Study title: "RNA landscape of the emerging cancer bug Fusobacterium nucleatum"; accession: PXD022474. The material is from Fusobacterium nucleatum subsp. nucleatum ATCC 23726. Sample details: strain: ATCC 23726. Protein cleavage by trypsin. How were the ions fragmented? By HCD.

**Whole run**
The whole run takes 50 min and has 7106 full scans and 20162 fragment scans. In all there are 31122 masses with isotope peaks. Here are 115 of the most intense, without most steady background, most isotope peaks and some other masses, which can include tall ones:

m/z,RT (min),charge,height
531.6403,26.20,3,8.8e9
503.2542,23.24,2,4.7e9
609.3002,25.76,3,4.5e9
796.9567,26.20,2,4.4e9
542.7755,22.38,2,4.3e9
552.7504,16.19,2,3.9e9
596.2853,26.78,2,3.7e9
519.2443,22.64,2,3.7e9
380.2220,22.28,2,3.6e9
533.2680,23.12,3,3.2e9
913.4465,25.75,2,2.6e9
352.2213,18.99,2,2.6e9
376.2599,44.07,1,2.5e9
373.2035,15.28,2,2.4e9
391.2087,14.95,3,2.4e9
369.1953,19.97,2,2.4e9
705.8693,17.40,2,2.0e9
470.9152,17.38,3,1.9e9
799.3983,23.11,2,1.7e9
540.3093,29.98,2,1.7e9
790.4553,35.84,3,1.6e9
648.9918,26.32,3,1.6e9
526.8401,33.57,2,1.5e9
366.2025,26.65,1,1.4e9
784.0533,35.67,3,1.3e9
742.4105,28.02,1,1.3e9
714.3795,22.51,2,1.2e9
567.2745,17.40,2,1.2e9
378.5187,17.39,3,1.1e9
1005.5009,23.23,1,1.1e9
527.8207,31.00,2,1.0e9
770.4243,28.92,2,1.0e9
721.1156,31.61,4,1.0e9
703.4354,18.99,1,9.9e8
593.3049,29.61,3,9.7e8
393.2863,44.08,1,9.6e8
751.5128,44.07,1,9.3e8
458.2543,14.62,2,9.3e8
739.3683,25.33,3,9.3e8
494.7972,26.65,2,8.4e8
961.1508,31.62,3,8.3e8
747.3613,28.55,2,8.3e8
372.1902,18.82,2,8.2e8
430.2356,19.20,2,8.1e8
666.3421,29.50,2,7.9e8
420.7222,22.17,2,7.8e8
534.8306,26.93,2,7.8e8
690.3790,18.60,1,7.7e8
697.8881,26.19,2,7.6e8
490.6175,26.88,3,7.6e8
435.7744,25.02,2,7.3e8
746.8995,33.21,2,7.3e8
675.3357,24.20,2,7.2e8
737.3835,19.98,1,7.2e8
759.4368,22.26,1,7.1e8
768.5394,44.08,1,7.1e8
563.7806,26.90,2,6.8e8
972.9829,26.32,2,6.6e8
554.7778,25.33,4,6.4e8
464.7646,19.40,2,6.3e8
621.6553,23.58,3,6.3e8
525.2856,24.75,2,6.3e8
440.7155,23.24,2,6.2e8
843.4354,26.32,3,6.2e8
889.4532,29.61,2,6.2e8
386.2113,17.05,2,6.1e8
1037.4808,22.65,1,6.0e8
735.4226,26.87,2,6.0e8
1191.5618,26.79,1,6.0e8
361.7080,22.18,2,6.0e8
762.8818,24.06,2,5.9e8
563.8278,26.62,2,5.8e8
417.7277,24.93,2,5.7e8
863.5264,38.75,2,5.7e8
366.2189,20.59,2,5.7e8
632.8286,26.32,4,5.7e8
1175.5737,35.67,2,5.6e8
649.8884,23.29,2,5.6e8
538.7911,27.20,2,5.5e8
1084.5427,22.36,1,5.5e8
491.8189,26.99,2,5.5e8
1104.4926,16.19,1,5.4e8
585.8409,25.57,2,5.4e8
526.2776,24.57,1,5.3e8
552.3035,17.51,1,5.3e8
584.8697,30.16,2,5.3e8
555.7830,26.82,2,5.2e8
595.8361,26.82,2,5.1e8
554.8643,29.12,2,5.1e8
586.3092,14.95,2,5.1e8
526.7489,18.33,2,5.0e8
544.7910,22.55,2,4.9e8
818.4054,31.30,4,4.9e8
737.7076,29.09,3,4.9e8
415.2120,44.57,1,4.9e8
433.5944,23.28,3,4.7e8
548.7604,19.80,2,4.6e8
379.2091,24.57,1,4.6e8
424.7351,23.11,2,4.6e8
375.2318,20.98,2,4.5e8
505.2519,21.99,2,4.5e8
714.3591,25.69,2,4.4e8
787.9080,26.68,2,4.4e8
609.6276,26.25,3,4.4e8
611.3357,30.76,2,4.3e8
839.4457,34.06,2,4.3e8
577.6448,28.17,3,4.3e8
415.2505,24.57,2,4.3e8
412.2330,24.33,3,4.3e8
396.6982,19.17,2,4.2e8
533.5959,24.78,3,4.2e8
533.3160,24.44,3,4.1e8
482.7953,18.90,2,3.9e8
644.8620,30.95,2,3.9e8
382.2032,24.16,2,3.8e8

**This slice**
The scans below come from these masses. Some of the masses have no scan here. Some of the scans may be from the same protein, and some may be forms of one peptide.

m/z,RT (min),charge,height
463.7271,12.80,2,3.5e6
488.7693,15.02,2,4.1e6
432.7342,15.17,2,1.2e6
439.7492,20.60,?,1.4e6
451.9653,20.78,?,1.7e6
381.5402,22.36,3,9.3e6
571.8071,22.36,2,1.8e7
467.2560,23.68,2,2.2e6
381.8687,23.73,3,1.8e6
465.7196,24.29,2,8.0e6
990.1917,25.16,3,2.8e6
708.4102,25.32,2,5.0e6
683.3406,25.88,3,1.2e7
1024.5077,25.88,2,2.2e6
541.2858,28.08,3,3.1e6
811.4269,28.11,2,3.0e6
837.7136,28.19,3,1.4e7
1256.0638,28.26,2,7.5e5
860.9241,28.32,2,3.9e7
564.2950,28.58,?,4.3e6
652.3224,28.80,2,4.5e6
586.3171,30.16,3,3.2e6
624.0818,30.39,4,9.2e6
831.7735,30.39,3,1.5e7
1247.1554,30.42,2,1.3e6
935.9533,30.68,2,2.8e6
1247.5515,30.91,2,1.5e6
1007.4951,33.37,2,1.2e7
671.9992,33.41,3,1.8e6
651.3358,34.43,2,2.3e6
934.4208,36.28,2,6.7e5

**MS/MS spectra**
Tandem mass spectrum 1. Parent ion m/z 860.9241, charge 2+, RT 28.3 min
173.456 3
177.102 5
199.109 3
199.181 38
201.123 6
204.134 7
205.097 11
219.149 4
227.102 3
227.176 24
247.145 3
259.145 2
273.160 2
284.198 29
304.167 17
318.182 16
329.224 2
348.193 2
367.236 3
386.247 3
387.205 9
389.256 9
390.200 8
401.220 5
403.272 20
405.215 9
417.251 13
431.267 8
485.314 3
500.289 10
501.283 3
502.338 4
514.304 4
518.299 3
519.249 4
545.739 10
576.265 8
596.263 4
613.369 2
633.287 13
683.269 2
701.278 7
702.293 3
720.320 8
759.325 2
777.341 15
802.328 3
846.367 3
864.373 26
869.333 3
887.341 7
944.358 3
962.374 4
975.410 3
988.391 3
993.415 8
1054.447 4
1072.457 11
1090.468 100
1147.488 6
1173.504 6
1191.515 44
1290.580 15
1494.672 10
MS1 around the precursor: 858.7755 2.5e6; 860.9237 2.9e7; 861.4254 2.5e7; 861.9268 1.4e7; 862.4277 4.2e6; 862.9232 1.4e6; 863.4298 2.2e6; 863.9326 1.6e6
Ion assignments: y2+ +GK at 204.134 | y4+ +GE at 390.200 | y6+ +GE at 576.265 | y7+ +G at 633.287 | y8+ +S at 720.320 | y9+ +G at 777.341 | y10+ +S at 864.373 | y11+ +E at 993.415 | y12+ +P at 1090.468 | y12++ at 545.739 | y13+ +T at 1191.515 | y13++ at 596.263 | y14+ +V at 1290.580 | y16+ +GF at 1494.672 | b2+ +II at 227.176 | b3+ +G at 284.198 | b4+ +F at 431.267 | y9-H2O+ at 759.325 | y10-H2O+ at 846.367 | y11-H2O+ at 975.410 | y12-H2O+ at 1072.457 | y13-H2O+ at 1173.504 | b6-H2O+ at 613.369 | a2+ at 199.181 | a4+ at 403.272 | GF-CO internal at 177.102 | TP internal at 199.109 | VT internal at 201.123 | GF internal at 205.097 | FV-CO internal at 219.149 | PE internal at 227.102 | FV internal at 247.145 | GFV internal at 304.167 | IGF internal at 318.182 | FVT internal at 348.193 | GFVT internal at 405.215 | IGFV internal at 417.251
Putative IDs:
#1 IIGFVTPESGSGGEGEGK, probability 99%
Protein: YARHG domain-containing protein (HMPREF0397_1238, D5RDF3)

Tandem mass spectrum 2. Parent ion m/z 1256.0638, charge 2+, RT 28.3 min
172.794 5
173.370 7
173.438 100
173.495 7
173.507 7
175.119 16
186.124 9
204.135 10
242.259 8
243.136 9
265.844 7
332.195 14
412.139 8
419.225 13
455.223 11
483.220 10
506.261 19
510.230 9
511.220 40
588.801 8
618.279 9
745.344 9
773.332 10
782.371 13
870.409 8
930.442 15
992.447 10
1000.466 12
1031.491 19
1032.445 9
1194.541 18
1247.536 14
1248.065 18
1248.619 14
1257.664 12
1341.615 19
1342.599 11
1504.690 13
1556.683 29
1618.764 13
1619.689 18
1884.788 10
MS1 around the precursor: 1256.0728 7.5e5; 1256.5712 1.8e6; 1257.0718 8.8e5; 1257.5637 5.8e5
Ion assignments: y1+ +R at 175.119 | y8+ at 930.442 | y9+ +T at 1031.491 | y10+ +Y at 1194.541 | y11+ +F at 1341.615 | y12+ +Y at 1504.690 | y15+ +EHN at 1884.788 | y16++ +V at 992.447 | b4-NH3+ at 412.139 | b5-H2O+ at 510.230 | b5-NH3+ at 511.220 | precursor-NH3++ at 1247.536
Putative IDs:
#1 QGENVVEHNYFYTGSYGVYER, probability 90%
Protein: YARHG domain-containing protein (HMPREF0397_1238, D5RDF3)

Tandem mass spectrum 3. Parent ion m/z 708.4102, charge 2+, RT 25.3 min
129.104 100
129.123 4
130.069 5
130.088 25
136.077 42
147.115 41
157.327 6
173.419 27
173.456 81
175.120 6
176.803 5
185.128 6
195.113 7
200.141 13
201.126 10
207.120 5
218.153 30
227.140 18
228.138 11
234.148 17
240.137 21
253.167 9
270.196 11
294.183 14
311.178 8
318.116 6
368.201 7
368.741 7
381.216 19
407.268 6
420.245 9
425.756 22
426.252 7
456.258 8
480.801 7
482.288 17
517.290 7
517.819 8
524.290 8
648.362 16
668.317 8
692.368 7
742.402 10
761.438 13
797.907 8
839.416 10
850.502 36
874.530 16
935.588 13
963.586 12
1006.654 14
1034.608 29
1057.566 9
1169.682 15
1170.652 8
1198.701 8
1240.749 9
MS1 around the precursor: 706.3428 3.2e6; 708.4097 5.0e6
Ion assignments: y1+ +K at 147.115 | y2+ +S at 234.148 | y4+ +SV at 420.245 | y6+ +ID at 648.362 | y7+ +I at 761.438 | y8+ +I at 874.530 | b2+ +AK at 200.141 | y1-H2O+ at 129.104 | y1-NH3+ at 130.088 | b3-H2O+ at 311.178 | b5-H2O+ at 524.290
Putative IDs:
#1 AKENVIIIDSVSK, probability 99%
Protein: Aminotransferase (aspC, D5RCE4)

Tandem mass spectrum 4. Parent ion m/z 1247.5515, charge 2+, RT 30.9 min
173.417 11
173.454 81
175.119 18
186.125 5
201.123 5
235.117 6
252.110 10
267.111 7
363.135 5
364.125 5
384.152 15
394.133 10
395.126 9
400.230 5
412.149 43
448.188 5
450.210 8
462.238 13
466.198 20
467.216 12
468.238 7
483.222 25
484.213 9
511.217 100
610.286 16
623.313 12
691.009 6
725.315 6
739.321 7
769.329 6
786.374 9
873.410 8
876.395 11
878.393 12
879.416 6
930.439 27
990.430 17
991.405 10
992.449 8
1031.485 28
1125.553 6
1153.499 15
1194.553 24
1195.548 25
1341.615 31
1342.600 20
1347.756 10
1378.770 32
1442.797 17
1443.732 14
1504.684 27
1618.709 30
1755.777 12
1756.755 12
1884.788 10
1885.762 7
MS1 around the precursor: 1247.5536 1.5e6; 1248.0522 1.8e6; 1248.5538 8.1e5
Relative to scan 2, this peptide measures about 17.02 Da lighter. Recurring here: scan 2's y1+, y8+, y9+, y10+, y11+, y12+, y15+ and y16++.
Ion assignments: y1+ +R at 175.119 | y3+ +YE at 467.216 | y5+ +GV at 623.313 | y6+ +Y at 786.374 | y7+ +S at 873.410 | y8+ +G at 930.439 | y9+ +T at 1031.485 | y10+ +Y at 1194.553 | y11+ +F at 1341.615 | y12+ +Y at 1504.684 | y13+ +N at 1618.709 | y14+ +H at 1755.777 | y14++ at 878.393 | y15+ +E at 1884.788 | y16++ +V at 992.449 | b4+ at 412.149 | b5+ +V at 511.217 | b6+ +V at 610.286 | b7+ +E at 739.321 | b8+ +H at 876.395 | b9+ +N at 990.430 | b10+ +Y at 1153.499 | b4-H2O+ at 394.133 | b4-NH3+ at 395.126 | a4+ at 384.152 | a5+ at 483.222 | HN internal at 252.110 | EH internal at 267.111 | y10+ 13C at 1195.548
Putative IDs:
#1 [Gln->pyro-Glu]-QGENVVEHNYFYTGSYGVYER, probability 99%
Protein: YARHG domain-containing protein (HMPREF0397_1238, D5RDF3)

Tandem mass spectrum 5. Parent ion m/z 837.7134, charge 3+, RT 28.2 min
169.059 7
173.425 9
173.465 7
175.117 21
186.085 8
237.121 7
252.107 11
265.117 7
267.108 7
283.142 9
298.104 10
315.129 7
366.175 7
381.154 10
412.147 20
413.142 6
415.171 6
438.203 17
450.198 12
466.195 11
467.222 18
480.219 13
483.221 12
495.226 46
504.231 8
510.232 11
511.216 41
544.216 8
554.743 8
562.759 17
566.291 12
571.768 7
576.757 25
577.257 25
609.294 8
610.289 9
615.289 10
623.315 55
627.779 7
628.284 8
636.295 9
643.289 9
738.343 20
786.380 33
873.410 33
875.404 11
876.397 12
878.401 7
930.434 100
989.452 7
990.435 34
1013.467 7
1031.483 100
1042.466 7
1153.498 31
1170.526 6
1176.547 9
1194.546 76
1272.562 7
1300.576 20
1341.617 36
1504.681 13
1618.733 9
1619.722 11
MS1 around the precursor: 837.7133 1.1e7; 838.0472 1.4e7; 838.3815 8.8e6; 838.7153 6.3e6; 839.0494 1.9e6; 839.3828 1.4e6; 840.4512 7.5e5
The same neutral mass as scan 2, in a different charge state and at about the same time. Recurring here: scan 2's y1+, y8+, y9+, y10+, y11+ and y12+.
Ion assignments: y1+ +R at 175.117 | y3+ +YE at 467.222 | y4+ +V at 566.291 | y5+ +G at 623.315 | y6+ +Y at 786.380 | y7+ +S at 873.410 | y8+ +G at 930.434 | y9+ +T at 1031.483 | y10+ +Y at 1194.546 | y11+ +F at 1341.617 | y12+ +Y at 1504.681 | y13+ +N at 1618.733 | y14++ +H at 878.401 | b2+ +QG at 186.085 | b3+ +E at 315.129 | b9++ at 504.231 | b10+ +Y at 1170.526 | y3-NH3+ at 450.198 | y9-H2O+ at 1013.467 | y10-H2O+ at 1176.547 | b2-NH3+ at 169.059 | b3-NH3+ at 298.104 | b4-NH3+ at 412.147 | b5-H2O+ at 510.232 | b5-NH3+ at 511.216 | b6-H2O+ at 609.294 | b6-NH3+ at 610.289 | b7-H2O+ at 738.343 | b8-H2O+ at 875.404 | b8-NH3+ at 876.397 | b8-H2O++ at 438.203 | b9-H2O+ at 989.452 | b9-NH3+ at 990.435 | b9-H2O++ at 495.226 | b10-NH3+ at 1153.498 | b10-H2O++ at 576.757 | b10-NH3++ at 577.257 | b11-NH3+ at 1300.576 | HN internal at 252.107 | YT internal at 265.117 | EH internal at 267.108 | VEH internal at 366.175 | EHN internal at 381.154 | HNY internal at 415.171 | VEHN internal at 480.219 | YGVY internal at 483.221 | EHNY internal at 544.216
Putative IDs:
#1 QGENVVEHNYFYTGSYGVYER, probability 99%
Protein: YARHG domain-containing protein (HMPREF0397_1238, D5RDF3)

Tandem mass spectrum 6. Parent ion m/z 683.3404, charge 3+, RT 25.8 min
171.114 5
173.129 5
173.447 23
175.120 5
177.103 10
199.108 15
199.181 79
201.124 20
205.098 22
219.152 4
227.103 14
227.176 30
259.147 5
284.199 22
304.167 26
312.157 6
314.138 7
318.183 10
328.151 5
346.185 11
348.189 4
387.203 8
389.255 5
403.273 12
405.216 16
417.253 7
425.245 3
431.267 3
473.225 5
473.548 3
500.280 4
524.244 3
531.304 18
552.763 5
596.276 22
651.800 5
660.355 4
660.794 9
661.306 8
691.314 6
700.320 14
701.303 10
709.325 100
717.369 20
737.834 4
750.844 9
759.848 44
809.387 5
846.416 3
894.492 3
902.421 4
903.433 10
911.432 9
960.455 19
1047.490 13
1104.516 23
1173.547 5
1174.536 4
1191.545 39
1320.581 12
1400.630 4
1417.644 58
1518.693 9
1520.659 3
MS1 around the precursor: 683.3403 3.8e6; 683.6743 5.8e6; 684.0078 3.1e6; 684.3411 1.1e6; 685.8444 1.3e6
Against scan 1, this peptide measures about 327.17 Da heavier. Shared peaks include that scan's b2+, b3+ and b4+. Moved by the same mass: that scan's y2+ to 531.304 (y5+ here), y4+ to 717.369 (y7+ here), y6+ to 903.433 (y9+ here), y7+ to 960.455 (y10+ here), y8+ to 1047.490 (y11+ here).
Ion assignments: y1+ +R at 175.120 | y3+ +GN at 346.185 | y5+ +GK at 531.304 | y6+ +E at 660.355 | y7+ +G at 717.369 | y8+ +E at 846.416 | y9+ +G at 903.433 | y10+ +G at 960.455 | y11+ +S at 1047.490 | y11++ at 524.244 | y12+ +G at 1104.516 | y12++ at 552.763 | y13+ +S at 1191.545 | y13++ at 596.276 | y14+ +E at 1320.581 | y14++ at 660.794 | y15+ +P at 1417.644 | y15++ at 709.325 | y16+ +T at 1518.693 | y16++ at 759.848 | y17++ +V at 809.387 | y19++ +GF at 911.432 | b2+ +II at 227.176 | b3+ +G at 284.199 | b4+ +F at 431.267 | y13-H2O+ at 1173.547 | y13-NH3+ at 1174.536 | y14-H2O++ at 651.800 | y15-NH3+ at 1400.630 | y15-H2O++ at 700.320 | y16-H2O++ at 750.844 | y19-H2O++ at 902.421 | a2+ at 199.181 | a4+ at 403.273 | IG internal at 171.114 | VT-CO internal at 173.129 | GF-CO internal at 177.103 | TP internal at 199.108 | VT internal at 201.124 | GF internal at 205.098 | PE internal at 227.103 | GFV internal at 304.167 | PES internal at 314.138 | IGF internal at 318.183 | TPE internal at 328.151 | GFVT internal at 405.216 | IGFV internal at 417.253
Putative IDs:
#1 IIGFVTPESGSGGEGEGKGNR, probability 99%
Protein: YARHG domain-containing protein (HMPREF0397_1238, D5RDF3)

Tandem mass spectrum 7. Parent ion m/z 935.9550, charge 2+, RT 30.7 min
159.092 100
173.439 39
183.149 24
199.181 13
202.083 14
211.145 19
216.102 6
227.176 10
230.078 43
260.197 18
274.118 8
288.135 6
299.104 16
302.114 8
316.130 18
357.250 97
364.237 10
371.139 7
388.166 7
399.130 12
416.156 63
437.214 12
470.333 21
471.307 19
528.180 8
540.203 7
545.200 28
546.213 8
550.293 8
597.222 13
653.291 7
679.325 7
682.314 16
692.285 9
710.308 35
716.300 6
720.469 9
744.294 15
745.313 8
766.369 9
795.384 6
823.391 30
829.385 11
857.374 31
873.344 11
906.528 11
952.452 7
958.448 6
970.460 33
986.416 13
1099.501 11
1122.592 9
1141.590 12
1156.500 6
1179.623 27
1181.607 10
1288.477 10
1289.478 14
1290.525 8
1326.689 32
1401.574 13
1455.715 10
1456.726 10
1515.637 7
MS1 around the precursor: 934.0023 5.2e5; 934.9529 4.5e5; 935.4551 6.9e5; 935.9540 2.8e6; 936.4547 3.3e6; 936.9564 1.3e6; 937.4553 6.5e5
Ion assignments: y2+ +LK at 260.197 | y3+ +P at 357.250 | y4+ +I at 470.333 | y6+ +HI at 720.469 | y8+ +GE at 906.528 | y11+ +GSE at 1179.623 | y12+ +F at 1326.689 | b2+ +ND at 230.078 | b3+ +W at 416.156 | b4+ +E at 545.200 | b11+ at 1288.477 | b12+ +I at 1401.574 | b3-NH3+ at 399.130 | b4-NH3+ at 528.180 | b12-H2O++ at 692.285 | a2+ at 202.083 | a3+ at 388.166 | IP-CO internal at 183.149 | II-CO internal at 199.181 | IP internal at 211.145 | II internal at 227.176 | DW-CO internal at 274.118 | WE-CO internal at 288.135 | DW internal at 302.114 | WE internal at 316.130 | HII internal at 364.237 | GEHI internal at 437.214 | imm. W at 159.092 | b11+ 13C at 1289.478
Putative IDs:
#1 NDWEFGSEGEHIIPLK, probability 99%
Protein: YARHG domain-containing protein (HMPREF0397_1238, D5RDF3)

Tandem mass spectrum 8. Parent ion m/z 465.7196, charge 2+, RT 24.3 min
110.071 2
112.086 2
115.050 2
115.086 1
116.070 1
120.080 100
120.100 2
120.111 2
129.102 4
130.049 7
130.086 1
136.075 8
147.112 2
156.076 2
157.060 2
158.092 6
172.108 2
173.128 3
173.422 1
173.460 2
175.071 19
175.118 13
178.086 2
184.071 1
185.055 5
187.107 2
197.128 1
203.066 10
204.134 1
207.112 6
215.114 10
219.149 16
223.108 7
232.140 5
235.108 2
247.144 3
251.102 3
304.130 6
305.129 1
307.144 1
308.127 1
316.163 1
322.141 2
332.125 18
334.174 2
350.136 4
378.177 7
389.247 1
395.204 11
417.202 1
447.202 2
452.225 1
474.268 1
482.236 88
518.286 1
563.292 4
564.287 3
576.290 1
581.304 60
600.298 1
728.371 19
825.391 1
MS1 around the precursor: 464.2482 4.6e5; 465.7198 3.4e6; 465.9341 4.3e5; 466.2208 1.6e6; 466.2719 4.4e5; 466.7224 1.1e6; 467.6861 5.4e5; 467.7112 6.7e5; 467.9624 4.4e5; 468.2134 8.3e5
Ion assignments: y1+ +R at 175.118 | y2+ +G at 232.140 | y3+ +Y at 395.204 | y4+ +S at 482.236 | y5+ +V at 581.304 | y6+ +F at 728.371 | b2+ +DS at 203.066 | b3+ +F at 350.136 | y1-NH3+ at 158.092 | y2-NH3+ at 215.114 | y3-NH3+ at 378.177 | y5-H2O+ at 563.292 | b2-H2O+ at 185.055 | b3-H2O+ at 332.125 | a2+ at 175.071 | a3+ at 322.141 | VS internal at 187.107 | SF-CO internal at 207.112 | FV-CO internal at 219.149 | SY-CO internal at 223.108 | SF internal at 235.108 | FV internal at 247.144 | SY internal at 251.102 | SFV-H2O internal at 316.163 | SFV internal at 334.174 | imm. R-NH3 at 112.086 | imm. F at 120.080 | imm. Y at 136.075
Putative IDs:
#1 DSFVSYGR, probability 99%
Protein: Alanine racemase (alr, Q8RGA2)

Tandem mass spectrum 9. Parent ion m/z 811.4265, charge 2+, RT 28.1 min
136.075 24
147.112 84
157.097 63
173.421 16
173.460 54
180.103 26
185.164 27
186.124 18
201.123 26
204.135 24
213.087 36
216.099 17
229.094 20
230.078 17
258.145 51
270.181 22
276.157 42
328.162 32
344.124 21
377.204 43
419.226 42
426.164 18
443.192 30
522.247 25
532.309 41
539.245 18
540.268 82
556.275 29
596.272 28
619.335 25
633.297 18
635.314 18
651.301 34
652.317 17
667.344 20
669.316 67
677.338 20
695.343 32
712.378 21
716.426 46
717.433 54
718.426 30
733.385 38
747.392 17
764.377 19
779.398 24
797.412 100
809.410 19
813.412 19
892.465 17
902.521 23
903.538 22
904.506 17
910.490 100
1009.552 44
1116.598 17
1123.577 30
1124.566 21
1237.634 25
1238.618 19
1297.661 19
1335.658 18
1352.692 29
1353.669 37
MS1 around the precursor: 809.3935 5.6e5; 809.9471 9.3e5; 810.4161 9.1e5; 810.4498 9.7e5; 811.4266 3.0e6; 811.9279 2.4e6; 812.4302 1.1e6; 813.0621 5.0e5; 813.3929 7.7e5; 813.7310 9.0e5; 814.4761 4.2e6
Ion assignments: y1+ +K at 147.112 | y2+ +E at 276.157 | y3+ +T at 377.204 | y4+ +Y at 540.268 | y5+ +E at 669.316 | y6+ +K at 797.412 | y7+ +I at 910.490 | y8+ +V at 1009.552 | y9+ +N at 1123.577 | y10+ +N at 1237.634 | y10++ at 619.335 | y11+ +D at 1352.692 | y12++ +L at 733.385 | b2+ +GV at 157.097 | b3+ +L at 270.181 | y2-H2O+ at 258.145 | y4-H2O+ at 522.247 | y5-H2O+ at 651.301 | y6-H2O+ at 779.398 | y7-H2O+ at 892.465 | y11-NH3+ at 1335.658 | b6-NH3+ at 596.272 | b7-NH3+ at 695.343 | NN internal at 229.094 | DN internal at 230.078 | NNV internal at 328.162 | DNNV internal at 443.192 | imm. Y at 136.075
Putative IDs:
#1 GVLDNNVIKEYTEK, probability 99%
Protein: YARHG domain-containing protein (HMPREF0397_1238, D5RDF3)

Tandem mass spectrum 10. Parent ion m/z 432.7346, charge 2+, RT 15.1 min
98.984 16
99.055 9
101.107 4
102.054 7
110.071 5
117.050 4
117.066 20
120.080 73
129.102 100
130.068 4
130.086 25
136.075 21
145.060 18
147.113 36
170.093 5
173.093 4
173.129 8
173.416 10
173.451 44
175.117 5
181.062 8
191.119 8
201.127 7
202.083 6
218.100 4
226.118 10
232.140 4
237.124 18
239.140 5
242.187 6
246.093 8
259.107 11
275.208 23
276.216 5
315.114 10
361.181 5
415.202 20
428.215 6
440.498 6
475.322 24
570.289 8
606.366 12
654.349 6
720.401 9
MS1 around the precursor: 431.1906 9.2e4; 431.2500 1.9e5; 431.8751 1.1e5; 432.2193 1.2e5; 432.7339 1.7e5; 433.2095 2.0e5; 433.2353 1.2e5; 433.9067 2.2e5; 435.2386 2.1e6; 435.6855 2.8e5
Ion assignments: y1+ +K at 147.113 | y2+ +K at 275.208 | y4+ +SI at 475.322 | y5+ +M at 606.366 | y6+ +N at 720.401 | b2+ +GS at 145.060 | b3+ +N at 259.107 | y1-H2O+ at 129.102 | y1-NH3+ at 130.086 | a2+ at 117.066 | imm. K at 101.107
Putative IDs:
#1 GSNMSIKK, probability 98%
Protein: YARHG domain-containing protein (HMPREF0397_1238, D5RDF3)

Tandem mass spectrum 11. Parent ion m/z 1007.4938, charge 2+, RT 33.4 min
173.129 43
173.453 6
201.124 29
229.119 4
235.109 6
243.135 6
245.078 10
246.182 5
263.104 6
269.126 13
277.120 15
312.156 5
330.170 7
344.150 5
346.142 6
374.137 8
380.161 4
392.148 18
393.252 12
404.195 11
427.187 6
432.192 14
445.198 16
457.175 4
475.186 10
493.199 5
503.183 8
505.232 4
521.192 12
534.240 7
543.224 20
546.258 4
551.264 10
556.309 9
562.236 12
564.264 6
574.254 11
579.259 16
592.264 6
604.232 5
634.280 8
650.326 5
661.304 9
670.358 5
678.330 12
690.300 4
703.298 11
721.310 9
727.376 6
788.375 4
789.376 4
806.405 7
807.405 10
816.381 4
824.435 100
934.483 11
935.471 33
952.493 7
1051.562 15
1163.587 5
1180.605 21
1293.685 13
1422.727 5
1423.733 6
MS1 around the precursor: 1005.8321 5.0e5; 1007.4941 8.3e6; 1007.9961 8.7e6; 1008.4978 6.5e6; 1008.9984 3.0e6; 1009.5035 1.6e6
Ion assignments: y2+ +VK at 246.182 | y3+ +F at 393.252 | y4+ +Y at 556.309 | y5+ +N at 670.358 | y6+ +G at 727.376 | y7+ +P at 824.435 | y8+ +Q at 952.493 | y9+ +V at 1051.562 | y10+ +E at 1180.605 | y11+ +I at 1293.685 | y12+ +E at 1422.727 | b2+ +TV at 201.124 | b3+ +E at 330.170 | b4+ +D at 445.198 | b5+ +F at 592.264 | b6+ +E at 721.310 | y7-NH3+ at 807.405 | y8-NH3+ at 935.471 | y10-NH3+ at 1163.587 | b3-H2O+ at 312.156 | b4-H2O+ at 427.187 | b5-H2O+ at 574.254 | b6-H2O+ at 703.298 | b7-H2O+ at 816.381 | a2+ at 173.129 | VE internal at 229.119 | DF-CO internal at 235.109 | EI internal at 243.135 | ED internal at 245.078 | DF internal at 263.104 | PGN internal at 269.126 | FE internal at 277.120 | VED internal at 344.150 | EDF-H2O internal at 374.137 | EDF internal at 392.148 | PGNY internal at 432.192 | DFEI internal at 505.232 | EDFE internal at 521.192 | PGNYF internal at 579.259 | PGNYFV internal at 678.330 | y12+ 13C at 1423.733
Putative IDs:
#1 TVEDFEIEVQPGNYFVK, probability 99%
Protein: YARHG domain-containing protein (HMPREF0397_1238, D5RDF3)

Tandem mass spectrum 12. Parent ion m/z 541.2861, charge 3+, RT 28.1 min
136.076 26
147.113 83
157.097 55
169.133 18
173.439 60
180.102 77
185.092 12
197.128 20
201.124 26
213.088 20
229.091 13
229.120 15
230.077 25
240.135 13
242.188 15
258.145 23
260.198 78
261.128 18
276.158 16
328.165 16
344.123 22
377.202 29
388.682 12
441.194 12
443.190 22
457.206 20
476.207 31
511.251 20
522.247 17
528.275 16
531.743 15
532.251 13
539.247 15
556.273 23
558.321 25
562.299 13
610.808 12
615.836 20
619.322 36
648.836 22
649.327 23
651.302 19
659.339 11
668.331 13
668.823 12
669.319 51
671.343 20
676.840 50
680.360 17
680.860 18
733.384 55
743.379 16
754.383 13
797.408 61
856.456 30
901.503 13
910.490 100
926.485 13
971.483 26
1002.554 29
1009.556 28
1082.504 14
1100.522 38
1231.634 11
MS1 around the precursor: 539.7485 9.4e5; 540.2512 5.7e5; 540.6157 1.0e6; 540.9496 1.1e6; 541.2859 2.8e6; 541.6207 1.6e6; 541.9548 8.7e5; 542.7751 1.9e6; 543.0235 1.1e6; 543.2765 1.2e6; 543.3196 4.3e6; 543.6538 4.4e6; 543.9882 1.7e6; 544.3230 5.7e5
Same neutral mass as scan 9, in a different charge state and at about the same time. The peaks in common include scan 9's y2+, y3+, y5+, y6+, y7+, y8+, y10++ and y12++.
Ion assignments: y1+ +K at 147.113 | y2+ +E at 276.158 | y3+ +T at 377.202 | y5+ +EY at 669.319 | y6+ +K at 797.408 | y7+ +I at 910.490 | y8+ +V at 1009.556 | y9++ +N at 562.299 | y10++ +N at 619.322 | y11++ +D at 676.840 | y12++ +L at 733.384 | b2+ +GV at 157.097 | y2-H2O+ at 258.145 | y3-H2O++ at 180.102 | y4-H2O+ at 522.247 | y5-H2O+ at 651.302 | y10-NH3++ at 610.808 | y11-NH3++ at 668.331 | a3+ at 242.188 | LD-CO internal at 201.124 | NN internal at 229.091 | LD internal at 229.120 | DN internal at 230.077 | NNV internal at 328.165 | DNN internal at 344.123 | DNNV internal at 443.190 | LDNN internal at 457.206 | imm. Y at 136.076
Putative IDs:
#1 GVLDNNVIKEYTEK, probability 99%
Protein: YARHG domain-containing protein (HMPREF0397_1238, D5RDF3)

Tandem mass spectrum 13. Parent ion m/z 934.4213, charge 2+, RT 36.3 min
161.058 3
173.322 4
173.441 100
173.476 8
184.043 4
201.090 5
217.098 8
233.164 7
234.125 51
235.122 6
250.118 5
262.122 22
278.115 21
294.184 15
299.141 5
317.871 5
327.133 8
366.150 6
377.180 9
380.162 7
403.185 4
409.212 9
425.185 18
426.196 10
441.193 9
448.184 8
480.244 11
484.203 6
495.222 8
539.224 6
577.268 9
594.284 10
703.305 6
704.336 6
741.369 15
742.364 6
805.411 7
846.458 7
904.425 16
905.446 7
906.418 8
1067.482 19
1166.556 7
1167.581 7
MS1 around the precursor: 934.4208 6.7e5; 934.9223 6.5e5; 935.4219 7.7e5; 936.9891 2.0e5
Ion assignments: y2+ +FK at 294.184 | y3+ +D at 409.212 | y4+ +A at 480.244 | y5+ +N at 594.284 | y6+ +F at 741.369 | y7+ +Y at 904.425 | y8+ +Y at 1067.482 | y9+ +V at 1166.556 | b2+ +NF at 262.122 | b3+ +Y at 425.185 | b4+ +N at 539.224 | y5-NH3+ at 577.268 | a2+ at 234.125 | YN-CO internal at 250.118 | YN internal at 278.115 | YY-CO internal at 299.141 | YY internal at 327.133 | FNAD internal at 448.184
Putative IDs:
#1 NFYNYVYYFNADFK, probability 99%
Protein: YARHG domain-containing protein (HMPREF0397_1238, D5RDF3)

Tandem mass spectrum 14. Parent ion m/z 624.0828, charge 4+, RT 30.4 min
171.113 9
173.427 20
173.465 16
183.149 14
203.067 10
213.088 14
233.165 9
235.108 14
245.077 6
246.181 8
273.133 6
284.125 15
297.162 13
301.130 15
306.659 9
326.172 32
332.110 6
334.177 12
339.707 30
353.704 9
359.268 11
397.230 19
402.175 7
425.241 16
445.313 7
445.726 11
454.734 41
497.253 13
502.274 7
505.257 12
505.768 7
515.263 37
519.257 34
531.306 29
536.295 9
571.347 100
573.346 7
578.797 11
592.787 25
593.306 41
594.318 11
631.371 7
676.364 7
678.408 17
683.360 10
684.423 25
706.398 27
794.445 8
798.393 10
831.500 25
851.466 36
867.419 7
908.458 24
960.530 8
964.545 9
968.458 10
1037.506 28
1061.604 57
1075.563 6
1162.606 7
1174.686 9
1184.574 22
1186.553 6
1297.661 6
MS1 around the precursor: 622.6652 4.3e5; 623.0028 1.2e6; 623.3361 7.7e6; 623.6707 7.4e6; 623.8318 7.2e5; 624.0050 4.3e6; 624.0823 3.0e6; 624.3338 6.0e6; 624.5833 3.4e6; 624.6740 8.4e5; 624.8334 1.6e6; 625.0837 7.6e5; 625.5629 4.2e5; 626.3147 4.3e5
Ion assignments: y4+ at 445.313 | y6+ +AD at 631.371 | y7+ +Y at 794.445 | y8+ +G at 851.466 | y9+ +I at 964.545 | y10+ +P at 1061.604 | y10++ at 531.306 | y11+ +L at 1174.686 | b2+ +HY at 301.130 | b3+ +T at 402.175 | b4+ +L at 515.263 | b5++ +P at 306.659 | b6+ +A at 683.360 | b7+ +D at 798.393 | b4-H2O+ at 497.253 | b9-H2O+ at 968.458 | a2+ at 273.133 | PAD internal at 284.125 | YAV internal at 334.177
Putative IDs:
#1 HYTLPADSTYAVLPIGYADGLKK, probability 99%
Protein: Alanine racemase (alr, Q8RGA2)

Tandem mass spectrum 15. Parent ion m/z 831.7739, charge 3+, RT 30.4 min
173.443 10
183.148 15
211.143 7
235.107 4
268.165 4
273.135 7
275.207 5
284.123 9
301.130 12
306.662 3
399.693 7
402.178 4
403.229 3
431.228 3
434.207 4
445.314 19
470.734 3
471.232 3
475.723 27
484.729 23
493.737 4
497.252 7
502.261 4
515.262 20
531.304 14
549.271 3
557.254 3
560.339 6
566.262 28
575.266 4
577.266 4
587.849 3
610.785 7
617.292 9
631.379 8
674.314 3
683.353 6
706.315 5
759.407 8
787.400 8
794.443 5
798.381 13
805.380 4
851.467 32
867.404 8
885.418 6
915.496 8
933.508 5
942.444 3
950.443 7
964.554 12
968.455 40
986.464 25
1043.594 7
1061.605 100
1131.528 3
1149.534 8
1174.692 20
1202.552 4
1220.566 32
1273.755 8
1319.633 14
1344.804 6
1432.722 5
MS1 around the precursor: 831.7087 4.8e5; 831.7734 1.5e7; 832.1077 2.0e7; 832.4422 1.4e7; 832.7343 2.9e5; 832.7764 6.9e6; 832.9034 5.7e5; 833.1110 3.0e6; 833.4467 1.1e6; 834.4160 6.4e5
The same neutral mass as scan 14, in a different charge state and at about the same time. The peaks in common include that scan's y4+, y6+, y7+, y8+, y9+, y10+, y10++ and y11+.
Ion assignments: y2+ +KK at 275.207 | y4+ +GL at 445.314 | y5+ +D at 560.339 | y6+ +A at 631.379 | y7+ +Y at 794.443 | y8+ +G at 851.467 | y9+ +I at 964.554 | y10+ +P at 1061.605 | y10++ at 531.304 | y11+ +L at 1174.692 | y11++ at 587.849 | y12+ +V at 1273.755 | y13+ +A at 1344.804 | b2+ +HY at 301.130 | b3+ +T at 402.178 | b4+ +L at 515.262 | b5++ +P at 306.662 | b6+ +A at 683.353 | b7+ +D at 798.381 | b7++ at 399.693 | b8+ +S at 885.418 | b9+ +T at 986.464 | b9++ at 493.737 | b10+ +Y at 1149.534 | b10++ at 575.266 | b11+ +A at 1220.566 | b11++ at 610.785 | b12+ +V at 1319.633 | b13+ +L at 1432.722 | y10-H2O+ at 1043.594 | b4-H2O+ at 497.252 | b8-H2O+ at 867.404 | b8-H2O++ at 434.207 | b9-H2O+ at 968.455 | b9-H2O++ at 484.729 | b10-H2O+ at 1131.528 | b10-H2O++ at 566.262 | b11-H2O+ at 1202.552 | a2+ at 273.135 | LP-CO internal at 183.148 | LP internal at 211.143 | YA internal at 235.107 | PIG internal at 268.165 | PAD internal at 284.123 | PIGY internal at 431.228 | PIGYAD internal at 617.292
Putative IDs:
#1 HYTLPADSTYAVLPIGYADGLKK, probability 99%
Protein: Alanine racemase (alr, Q8RGA2)

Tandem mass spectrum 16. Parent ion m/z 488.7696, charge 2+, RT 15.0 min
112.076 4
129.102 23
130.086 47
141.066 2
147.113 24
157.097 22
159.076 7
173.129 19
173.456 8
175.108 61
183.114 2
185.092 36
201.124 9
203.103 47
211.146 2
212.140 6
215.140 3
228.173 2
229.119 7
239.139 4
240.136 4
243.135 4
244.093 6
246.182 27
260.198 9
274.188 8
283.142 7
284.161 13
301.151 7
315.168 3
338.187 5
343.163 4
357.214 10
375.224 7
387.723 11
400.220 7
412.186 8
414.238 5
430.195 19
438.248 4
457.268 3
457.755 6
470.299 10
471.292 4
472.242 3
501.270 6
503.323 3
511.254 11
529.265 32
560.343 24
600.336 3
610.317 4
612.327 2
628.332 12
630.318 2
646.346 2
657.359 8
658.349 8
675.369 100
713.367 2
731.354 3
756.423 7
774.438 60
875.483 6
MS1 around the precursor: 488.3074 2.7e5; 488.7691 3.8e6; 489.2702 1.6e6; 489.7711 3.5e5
Ion assignments: y1+ +K at 147.113 | y2+ +V at 246.182 | y3+ +E at 375.224 | y4+ +K at 503.323 | y5+ +G at 560.343 | y6+ +N[Deamidated] at 675.369 | y6++ at 338.187 | y7+ +V at 774.438 | y7++ at 387.723 | y8+ +T at 875.483 | y8++ at 438.248 | b2+ +TT at 203.103 | b7+ at 731.354 | y1-H2O+ at 129.102 | y1-NH3+ at 130.086 | y2-H2O+ at 228.173 | y3-H2O+ at 357.214 | y6-H2O+ at 657.359 | y6-NH3+ at 658.349 | y7-H2O+ at 756.423 | b2-H2O+ at 185.092 | b3-H2O+ at 284.161 | a2+ at 175.108 | TV-CO internal at 173.129 | TV-H2O internal at 183.114 | TV internal at 201.124 | EV internal at 229.119 | N[Deamidated]GK internal at 301.151 | GKE internal at 315.168 | VN[Deamidated]GK internal at 400.220 | GKEV internal at 414.238 | N[Deamidated]GKE internal at 430.195
Putative IDs:
#1 TTVN[Deamidated]GKEVK, probability 99%
Protein: YARHG domain-containing protein (HMPREF0397_1238, D5RDF3)

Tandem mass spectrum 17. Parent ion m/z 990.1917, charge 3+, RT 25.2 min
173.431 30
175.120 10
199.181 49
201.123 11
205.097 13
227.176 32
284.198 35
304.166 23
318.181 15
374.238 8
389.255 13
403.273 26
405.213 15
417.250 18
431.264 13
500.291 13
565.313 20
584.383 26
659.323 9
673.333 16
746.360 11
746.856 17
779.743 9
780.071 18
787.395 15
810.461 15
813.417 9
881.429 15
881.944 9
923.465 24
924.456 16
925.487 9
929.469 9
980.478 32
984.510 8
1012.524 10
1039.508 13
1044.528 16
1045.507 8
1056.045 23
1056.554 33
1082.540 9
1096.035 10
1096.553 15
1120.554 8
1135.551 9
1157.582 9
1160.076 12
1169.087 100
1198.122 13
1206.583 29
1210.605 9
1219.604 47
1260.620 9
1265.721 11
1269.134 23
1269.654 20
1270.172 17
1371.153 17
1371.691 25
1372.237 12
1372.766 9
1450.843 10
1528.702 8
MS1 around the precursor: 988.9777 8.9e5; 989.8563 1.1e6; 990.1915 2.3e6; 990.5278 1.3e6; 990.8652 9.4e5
Ion assignments: y3+ +NIK at 374.238 | y5+ +PL at 584.383 | y7+ +PE at 810.461 | y11+ at 1265.721 | y13+ +GK at 1450.843 | y20++ at 1012.524 | y21++ +S at 1056.045 | y22++ +E at 1120.554 | y23++ +P at 1169.087 | y24++ +T at 1219.604 | y25++ +V at 1269.134 | b2+ +II at 227.176 | b3+ +G at 284.198 | b4+ +F at 431.264 | y23-H2O++ at 1160.076 | y24-H2O++ at 1210.605 | y25-NH3++ at 1260.620 | a2+ at 199.181 | GFV internal at 304.166 | IGF internal at 318.181 | GFVT internal at 405.213 | IGFV internal at 417.250 | y21++ 13C at 1056.554
Putative IDs:
#1 IIGFVTPESGSGGEGEGKGNRKPEPLNIK as its M+1 isotope, probability 90%
Protein: YARHG domain-containing protein (HMPREF0397_1238, D5RDF3)

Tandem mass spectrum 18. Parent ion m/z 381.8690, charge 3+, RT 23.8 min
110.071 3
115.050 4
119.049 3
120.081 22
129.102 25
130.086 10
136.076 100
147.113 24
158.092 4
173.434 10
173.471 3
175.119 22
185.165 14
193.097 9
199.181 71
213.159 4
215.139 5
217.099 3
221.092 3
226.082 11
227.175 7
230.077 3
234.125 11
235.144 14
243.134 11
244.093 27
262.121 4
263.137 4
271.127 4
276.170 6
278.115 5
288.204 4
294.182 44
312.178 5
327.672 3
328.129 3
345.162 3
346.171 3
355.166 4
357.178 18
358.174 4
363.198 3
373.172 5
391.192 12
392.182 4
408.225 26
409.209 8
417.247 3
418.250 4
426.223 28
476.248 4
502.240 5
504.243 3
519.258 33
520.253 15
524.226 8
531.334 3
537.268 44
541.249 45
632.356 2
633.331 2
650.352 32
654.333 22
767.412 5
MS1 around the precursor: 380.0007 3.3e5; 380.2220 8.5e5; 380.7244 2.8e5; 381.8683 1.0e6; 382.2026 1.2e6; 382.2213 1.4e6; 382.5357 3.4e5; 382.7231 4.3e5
Ion assignments: y1+ +R at 175.119 | y2+ +H at 312.178 | y3+ +N at 426.223 | y4+ +N[Deamidated] at 541.249 | y4++ at 271.127 | y5+ +I at 654.333 | y5++ at 327.672 | y6+ +L at 767.412 | b2+ +GG at 115.050 | b3+ +Y at 278.115 | y1-NH3+ at 158.092 | y4-NH3+ at 524.226 | imm. H at 110.071 | imm. Y at 136.076
Putative IDs:
#1 GGYVLIN[Deamidated]NHR, probability 98%
Protein: Alanine racemase (alr, Q8RGA2)

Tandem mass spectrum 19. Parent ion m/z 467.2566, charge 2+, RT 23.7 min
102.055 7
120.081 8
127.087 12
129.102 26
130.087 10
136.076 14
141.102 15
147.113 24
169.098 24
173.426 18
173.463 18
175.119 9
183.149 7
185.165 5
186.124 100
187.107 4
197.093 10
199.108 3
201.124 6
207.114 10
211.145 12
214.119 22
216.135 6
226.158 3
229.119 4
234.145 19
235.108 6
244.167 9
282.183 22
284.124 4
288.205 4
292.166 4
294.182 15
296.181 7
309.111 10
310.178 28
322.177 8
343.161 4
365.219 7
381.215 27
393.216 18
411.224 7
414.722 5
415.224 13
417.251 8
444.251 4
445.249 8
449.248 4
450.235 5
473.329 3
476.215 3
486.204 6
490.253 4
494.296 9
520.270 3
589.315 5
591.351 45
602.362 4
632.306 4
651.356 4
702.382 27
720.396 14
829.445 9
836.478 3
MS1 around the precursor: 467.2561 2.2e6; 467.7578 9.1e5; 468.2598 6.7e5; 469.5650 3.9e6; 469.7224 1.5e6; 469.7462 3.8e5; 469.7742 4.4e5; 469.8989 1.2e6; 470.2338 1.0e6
Ion assignments: y1+ +K at 147.113 | y2+ +Y at 310.178 | y3+ +A at 381.215 | y4+ +L at 494.296 | y5+ +P at 591.351 | y5++ at 296.181 | y6+ +E at 720.396 | b2+ +NV at 214.119 | b3+ +E at 343.161 | y1-H2O+ at 129.102 | y1-NH3+ at 130.087 | y2-H2O+ at 292.166 | y6-H2O+ at 702.382 | b2-NH3+ at 197.093 | a2+ at 186.124 | PL-CO internal at 183.149 | VE-CO internal at 201.124 | AY-CO internal at 207.114 | PL internal at 211.145 | VE internal at 229.119 | AY internal at 235.108 | PLA internal at 282.183 | EPLA internal at 411.224 | PLAY internal at 445.249 | imm. E at 102.055 | imm. Y at 136.076
Putative IDs:
#1 NVEPLAYK, probability 99%
Protein: Recombination factor protein RarA (HMPREF0397_0137, D5RAA2)

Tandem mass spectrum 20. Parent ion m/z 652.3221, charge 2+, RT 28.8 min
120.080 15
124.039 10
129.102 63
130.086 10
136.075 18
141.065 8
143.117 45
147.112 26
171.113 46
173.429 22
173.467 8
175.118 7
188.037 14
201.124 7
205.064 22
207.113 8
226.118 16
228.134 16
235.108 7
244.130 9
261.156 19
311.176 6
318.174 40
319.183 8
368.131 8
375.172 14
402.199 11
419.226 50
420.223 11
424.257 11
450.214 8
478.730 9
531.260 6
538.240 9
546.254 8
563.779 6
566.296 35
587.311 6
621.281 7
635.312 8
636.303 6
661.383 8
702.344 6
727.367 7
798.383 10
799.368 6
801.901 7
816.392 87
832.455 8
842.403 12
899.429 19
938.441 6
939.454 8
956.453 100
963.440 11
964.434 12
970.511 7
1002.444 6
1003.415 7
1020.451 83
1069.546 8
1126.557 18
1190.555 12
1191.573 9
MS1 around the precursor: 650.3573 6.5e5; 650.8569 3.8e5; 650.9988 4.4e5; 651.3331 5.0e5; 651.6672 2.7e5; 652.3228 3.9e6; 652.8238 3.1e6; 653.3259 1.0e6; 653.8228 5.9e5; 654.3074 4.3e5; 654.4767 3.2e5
Ion assignments: y1+ +K at 147.112 | y2+ +N at 261.156 | y3+ +G at 318.174 | y4+ +T at 419.226 | y5+ +F at 566.296 | y7+ +YS at 816.392 | y8+ +M[Oxidation] at 963.440 | y9+ +G at 1020.451 | y11+ +GI at 1190.555 | b2+ +LG at 171.113 | y1-H2O+ at 129.102 | y1-NH3+ at 130.086 | y2-NH3+ at 244.130 | y4-NH3+ at 402.199 | y6-H2O+ at 635.312 | y6-NH3+ at 636.303 | y7-H2O+ at 798.383 | y7-NH3+ at 799.368 | y8-CH4SO+ at 899.429 | y9-CH4SO+ at 956.453 | y9-H2O+ at 1002.444 | y9-NH3+ at 1003.415 | y11-CH4SO+ at 1126.557 | b5-CH4SO+ at 424.257 | a2+ at 143.117 | GM[Oxidation] internal at 205.064 | SF-CO internal at 207.113 | GIG internal at 228.134 | SF internal at 235.108 | GM[Oxidation]Y internal at 368.131 | GIGM[Oxidation] internal at 375.172 | imm. F at 120.080 | imm. Y at 136.075
Putative IDs:
#1 LGIGM[Oxidation]YSFTGNK, probability 99%
Protein: Alanine racemase (alr, Q8RGA2)

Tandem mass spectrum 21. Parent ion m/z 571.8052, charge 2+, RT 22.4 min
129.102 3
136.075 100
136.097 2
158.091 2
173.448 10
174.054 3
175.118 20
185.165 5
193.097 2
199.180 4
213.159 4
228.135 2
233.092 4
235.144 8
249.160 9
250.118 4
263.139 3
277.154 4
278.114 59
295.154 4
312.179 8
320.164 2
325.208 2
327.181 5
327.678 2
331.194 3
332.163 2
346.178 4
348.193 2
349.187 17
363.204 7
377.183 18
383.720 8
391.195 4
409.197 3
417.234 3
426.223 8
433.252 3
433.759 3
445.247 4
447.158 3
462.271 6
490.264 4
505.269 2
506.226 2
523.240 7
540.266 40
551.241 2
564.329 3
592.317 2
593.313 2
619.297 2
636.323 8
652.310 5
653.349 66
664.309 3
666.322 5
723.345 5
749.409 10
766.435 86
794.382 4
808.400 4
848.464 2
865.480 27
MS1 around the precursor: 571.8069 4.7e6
Relative to scan 18, the neutral mass is about 0.99 Da lighter. Shared peaks include that scan's b3+, y1+, y2+ and y3+. Shifted by that mass, divided by the ion's charge: that scan's y4+ to 540.266, y5+ to 653.349, y5++ to 327.181, y6+ to 766.435.
Ion assignments: y1+ +R at 175.118 | y2+ +H at 312.179 | y3+ +N at 426.223 | y4+ +N at 540.266 | y5+ +I at 653.349 | y5++ at 327.181 | y6+ +L at 766.435 | y6++ at 383.720 | y7++ +V at 433.252 | b3+ +GGY at 278.114 | b4+ +V at 377.183 | b5+ +L at 490.264 | y1-NH3+ at 158.091 | y2-NH3+ at 295.154 | y3-NH3+ at 409.197 | y4-NH3+ at 523.240 | y5-NH3+ at 636.323 | y6-NH3+ at 749.409 | a3+ at 250.118 | a4+ at 349.187 | a5+ at 462.271 | VL-CO internal at 185.165 | VL internal at 213.159 | IN internal at 228.135 | YV-CO internal at 235.144 | YV internal at 263.139 | GYV internal at 320.164 | imm. Y at 136.075
Putative IDs:
#1 GGYVLINNHR, probability 99%
Protein: Alanine racemase (alr, Q8RGA2)

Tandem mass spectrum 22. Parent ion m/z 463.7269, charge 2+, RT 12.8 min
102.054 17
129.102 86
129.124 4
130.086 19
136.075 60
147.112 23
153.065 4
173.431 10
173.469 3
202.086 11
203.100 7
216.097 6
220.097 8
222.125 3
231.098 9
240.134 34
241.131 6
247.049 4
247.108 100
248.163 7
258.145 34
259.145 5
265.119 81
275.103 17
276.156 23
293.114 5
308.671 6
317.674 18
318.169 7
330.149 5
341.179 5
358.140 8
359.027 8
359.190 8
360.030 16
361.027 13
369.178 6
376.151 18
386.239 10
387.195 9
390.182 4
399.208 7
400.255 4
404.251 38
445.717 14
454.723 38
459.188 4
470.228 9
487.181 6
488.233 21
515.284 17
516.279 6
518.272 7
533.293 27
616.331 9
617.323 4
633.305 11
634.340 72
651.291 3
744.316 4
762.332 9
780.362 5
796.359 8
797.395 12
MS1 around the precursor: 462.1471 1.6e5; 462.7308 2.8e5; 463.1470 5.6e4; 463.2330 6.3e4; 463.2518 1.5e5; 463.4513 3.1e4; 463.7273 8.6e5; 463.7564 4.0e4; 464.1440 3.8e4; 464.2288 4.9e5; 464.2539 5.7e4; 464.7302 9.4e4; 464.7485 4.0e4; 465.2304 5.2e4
Ion assignments: y1+ +K at 147.112 | y2+ +E at 276.156 | y3+ +K at 404.251 | y4+ +E at 533.293 | y5+ +T at 634.340 | y5++ at 317.674 | y6+ +Y at 797.395 | y6++ at 399.208 | b2+ +EY at 293.114 | b5+ +TEK at 651.291 | y1-H2O+ at 129.102 | y1-NH3+ at 130.086 | y2-H2O+ at 258.145 | y3-H2O+ at 386.239 | y4-H2O+ at 515.284 | y5-H2O+ at 616.331 | y5-NH3+ at 617.323 | y5-H2O++ at 308.671 | b2-H2O+ at 275.103 | b3-H2O+ at 376.151 | b6-H2O+ at 762.332 | a1+ at 102.054 | a2+ at 265.119 | precursor-H2O++ at 454.723 | TE internal at 231.098 | TEK-H2O internal at 341.179 | TEK internal at 359.190 | TEKE internal at 488.233 | imm. Y at 136.075
Putative IDs:
#1 EYTEKEK, probability 95%
Protein: YARHG domain-containing protein (HMPREF0397_1238, D5RDF3)

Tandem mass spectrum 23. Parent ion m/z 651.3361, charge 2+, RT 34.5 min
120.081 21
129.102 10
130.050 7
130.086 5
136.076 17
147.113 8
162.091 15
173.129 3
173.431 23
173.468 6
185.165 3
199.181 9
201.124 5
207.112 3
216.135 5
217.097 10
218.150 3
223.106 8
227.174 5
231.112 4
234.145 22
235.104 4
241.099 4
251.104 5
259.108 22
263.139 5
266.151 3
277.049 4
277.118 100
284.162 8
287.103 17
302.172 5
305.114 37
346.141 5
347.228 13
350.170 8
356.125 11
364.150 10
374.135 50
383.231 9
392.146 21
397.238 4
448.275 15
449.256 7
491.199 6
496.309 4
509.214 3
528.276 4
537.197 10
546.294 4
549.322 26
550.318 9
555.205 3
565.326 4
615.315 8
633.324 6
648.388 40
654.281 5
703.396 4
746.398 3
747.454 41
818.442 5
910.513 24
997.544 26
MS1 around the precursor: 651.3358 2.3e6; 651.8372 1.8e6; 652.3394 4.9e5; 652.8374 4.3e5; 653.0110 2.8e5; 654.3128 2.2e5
Ion assignments: y1+ +K at 147.113 | y2+ +S at 234.145 | y3+ +I at 347.228 | y4+ +T at 448.275 | y5+ +T at 549.322 | y6+ +V at 648.388 | y7+ +V at 747.454 | y8+ +Y at 910.513 | b3+ +DFE at 392.146 | b4+ +Y at 555.205 | b5+ +V at 654.281 | y1-H2O+ at 129.102 | y1-NH3+ at 130.086 | y2-H2O+ at 216.135 | b3-H2O+ at 374.135 | b4-H2O+ at 537.197 | a2+ at 235.104 | a3+ at 364.150 | VT-CO internal at 173.129 | VT internal at 201.124 | FE-H2O internal at 259.108 | YV internal at 263.139 | FE internal at 277.118 | VTT-H2O internal at 284.162 | VTT internal at 302.172 | imm. F at 120.081 | imm. Y at 136.076
Putative IDs:
#1 DFEYVVTTISK, probability 99%
Protein: a variant or close relative of YARHG domain-containing protein (HMPREF0397_1238, D5RDF3)

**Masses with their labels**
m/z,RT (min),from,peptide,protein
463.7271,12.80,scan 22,EYTEKEK,YARHG domain-containing protein (D5RDF3)
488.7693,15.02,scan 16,TTVN[Deamidated]GKEVK,YARHG domain-containing protein (D5RDF3)
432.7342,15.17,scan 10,GSNMSIKK,YARHG domain-containing protein (D5RDF3)
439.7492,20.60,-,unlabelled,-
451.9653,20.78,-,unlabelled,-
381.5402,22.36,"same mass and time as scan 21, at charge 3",GGYVLINNHR,alr
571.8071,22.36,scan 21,GGYVLINNHR,alr
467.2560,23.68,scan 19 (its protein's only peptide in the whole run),NVEPLAYK,Recombination factor protein RarA (D5RAA2) (rests on one peptide)
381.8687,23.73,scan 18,GGYVLIN[Deamidated]NHR,alr
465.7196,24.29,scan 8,DSFVSYGR,alr
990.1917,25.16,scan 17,IIGFVTPESGSGGEGEGKGNRKPEPLNIK as its M+1 isotope,YARHG domain-containing protein (D5RDF3)
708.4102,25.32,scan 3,AKENVIIIDSVSK,aspC
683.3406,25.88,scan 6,IIGFVTPESGSGGEGEGKGNR,YARHG domain-containing protein (D5RDF3)
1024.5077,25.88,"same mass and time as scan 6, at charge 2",IIGFVTPESGSGGEGEGKGNR,YARHG domain-containing protein (D5RDF3)
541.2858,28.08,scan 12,GVLDNNVIKEYTEK,YARHG domain-containing protein (D5RDF3)
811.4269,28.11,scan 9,GVLDNNVIKEYTEK,YARHG domain-containing protein (D5RDF3)
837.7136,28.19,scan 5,QGENVVEHNYFYTGSYGVYER,YARHG domain-containing protein (D5RDF3)
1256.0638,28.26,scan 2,QGENVVEHNYFYTGSYGVYER,YARHG domain-containing protein (D5RDF3)
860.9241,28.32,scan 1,IIGFVTPESGSGGEGEGK,YARHG domain-containing protein (D5RDF3)
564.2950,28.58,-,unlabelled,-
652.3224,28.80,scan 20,LGIGM[Oxidation]YSFTGNK,alr
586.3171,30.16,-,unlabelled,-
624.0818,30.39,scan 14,HYTLPADSTYAVLPIGYADGLKK,alr
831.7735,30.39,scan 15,HYTLPADSTYAVLPIGYADGLKK,alr
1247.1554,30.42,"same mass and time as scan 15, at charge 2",HYTLPADSTYAVLPIGYADGLKK,alr
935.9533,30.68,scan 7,NDWEFGSEGEHIIPLK,YARHG domain-containing protein (D5RDF3)
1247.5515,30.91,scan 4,[Gln->pyro-Glu]-QGENVVEHNYFYTGSYGVYER,YARHG domain-containing protein (D5RDF3)
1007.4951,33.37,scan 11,TVEDFEIEVQPGNYFVK,YARHG domain-containing protein (D5RDF3)
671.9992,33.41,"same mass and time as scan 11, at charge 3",TVEDFEIEVQPGNYFVK,YARHG domain-containing protein (D5RDF3)
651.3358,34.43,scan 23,DFEYVVTTISK,a variant or close relative of YARHG domain-containing protein (D5RDF3)
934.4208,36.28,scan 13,NFYNYVYYFNADFK,YARHG domain-containing protein (D5RDF3)

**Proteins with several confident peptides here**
- Scans 1, 2, 4, 5, 6, 7, 9, 10, 11, 12, 13, 16, 17, 22 and 23: 12 peptides of YARHG domain-containing protein (HMPREF0397_1238, D5RDF3) or of its close relatives.
- Scans 8, 14, 15, 18, 20 and 21: 4 peptides of Alanine racemase (alr, Q8RGA2). These scans cover residues 211-222, 246-276 and 281-290 of its 354 residues.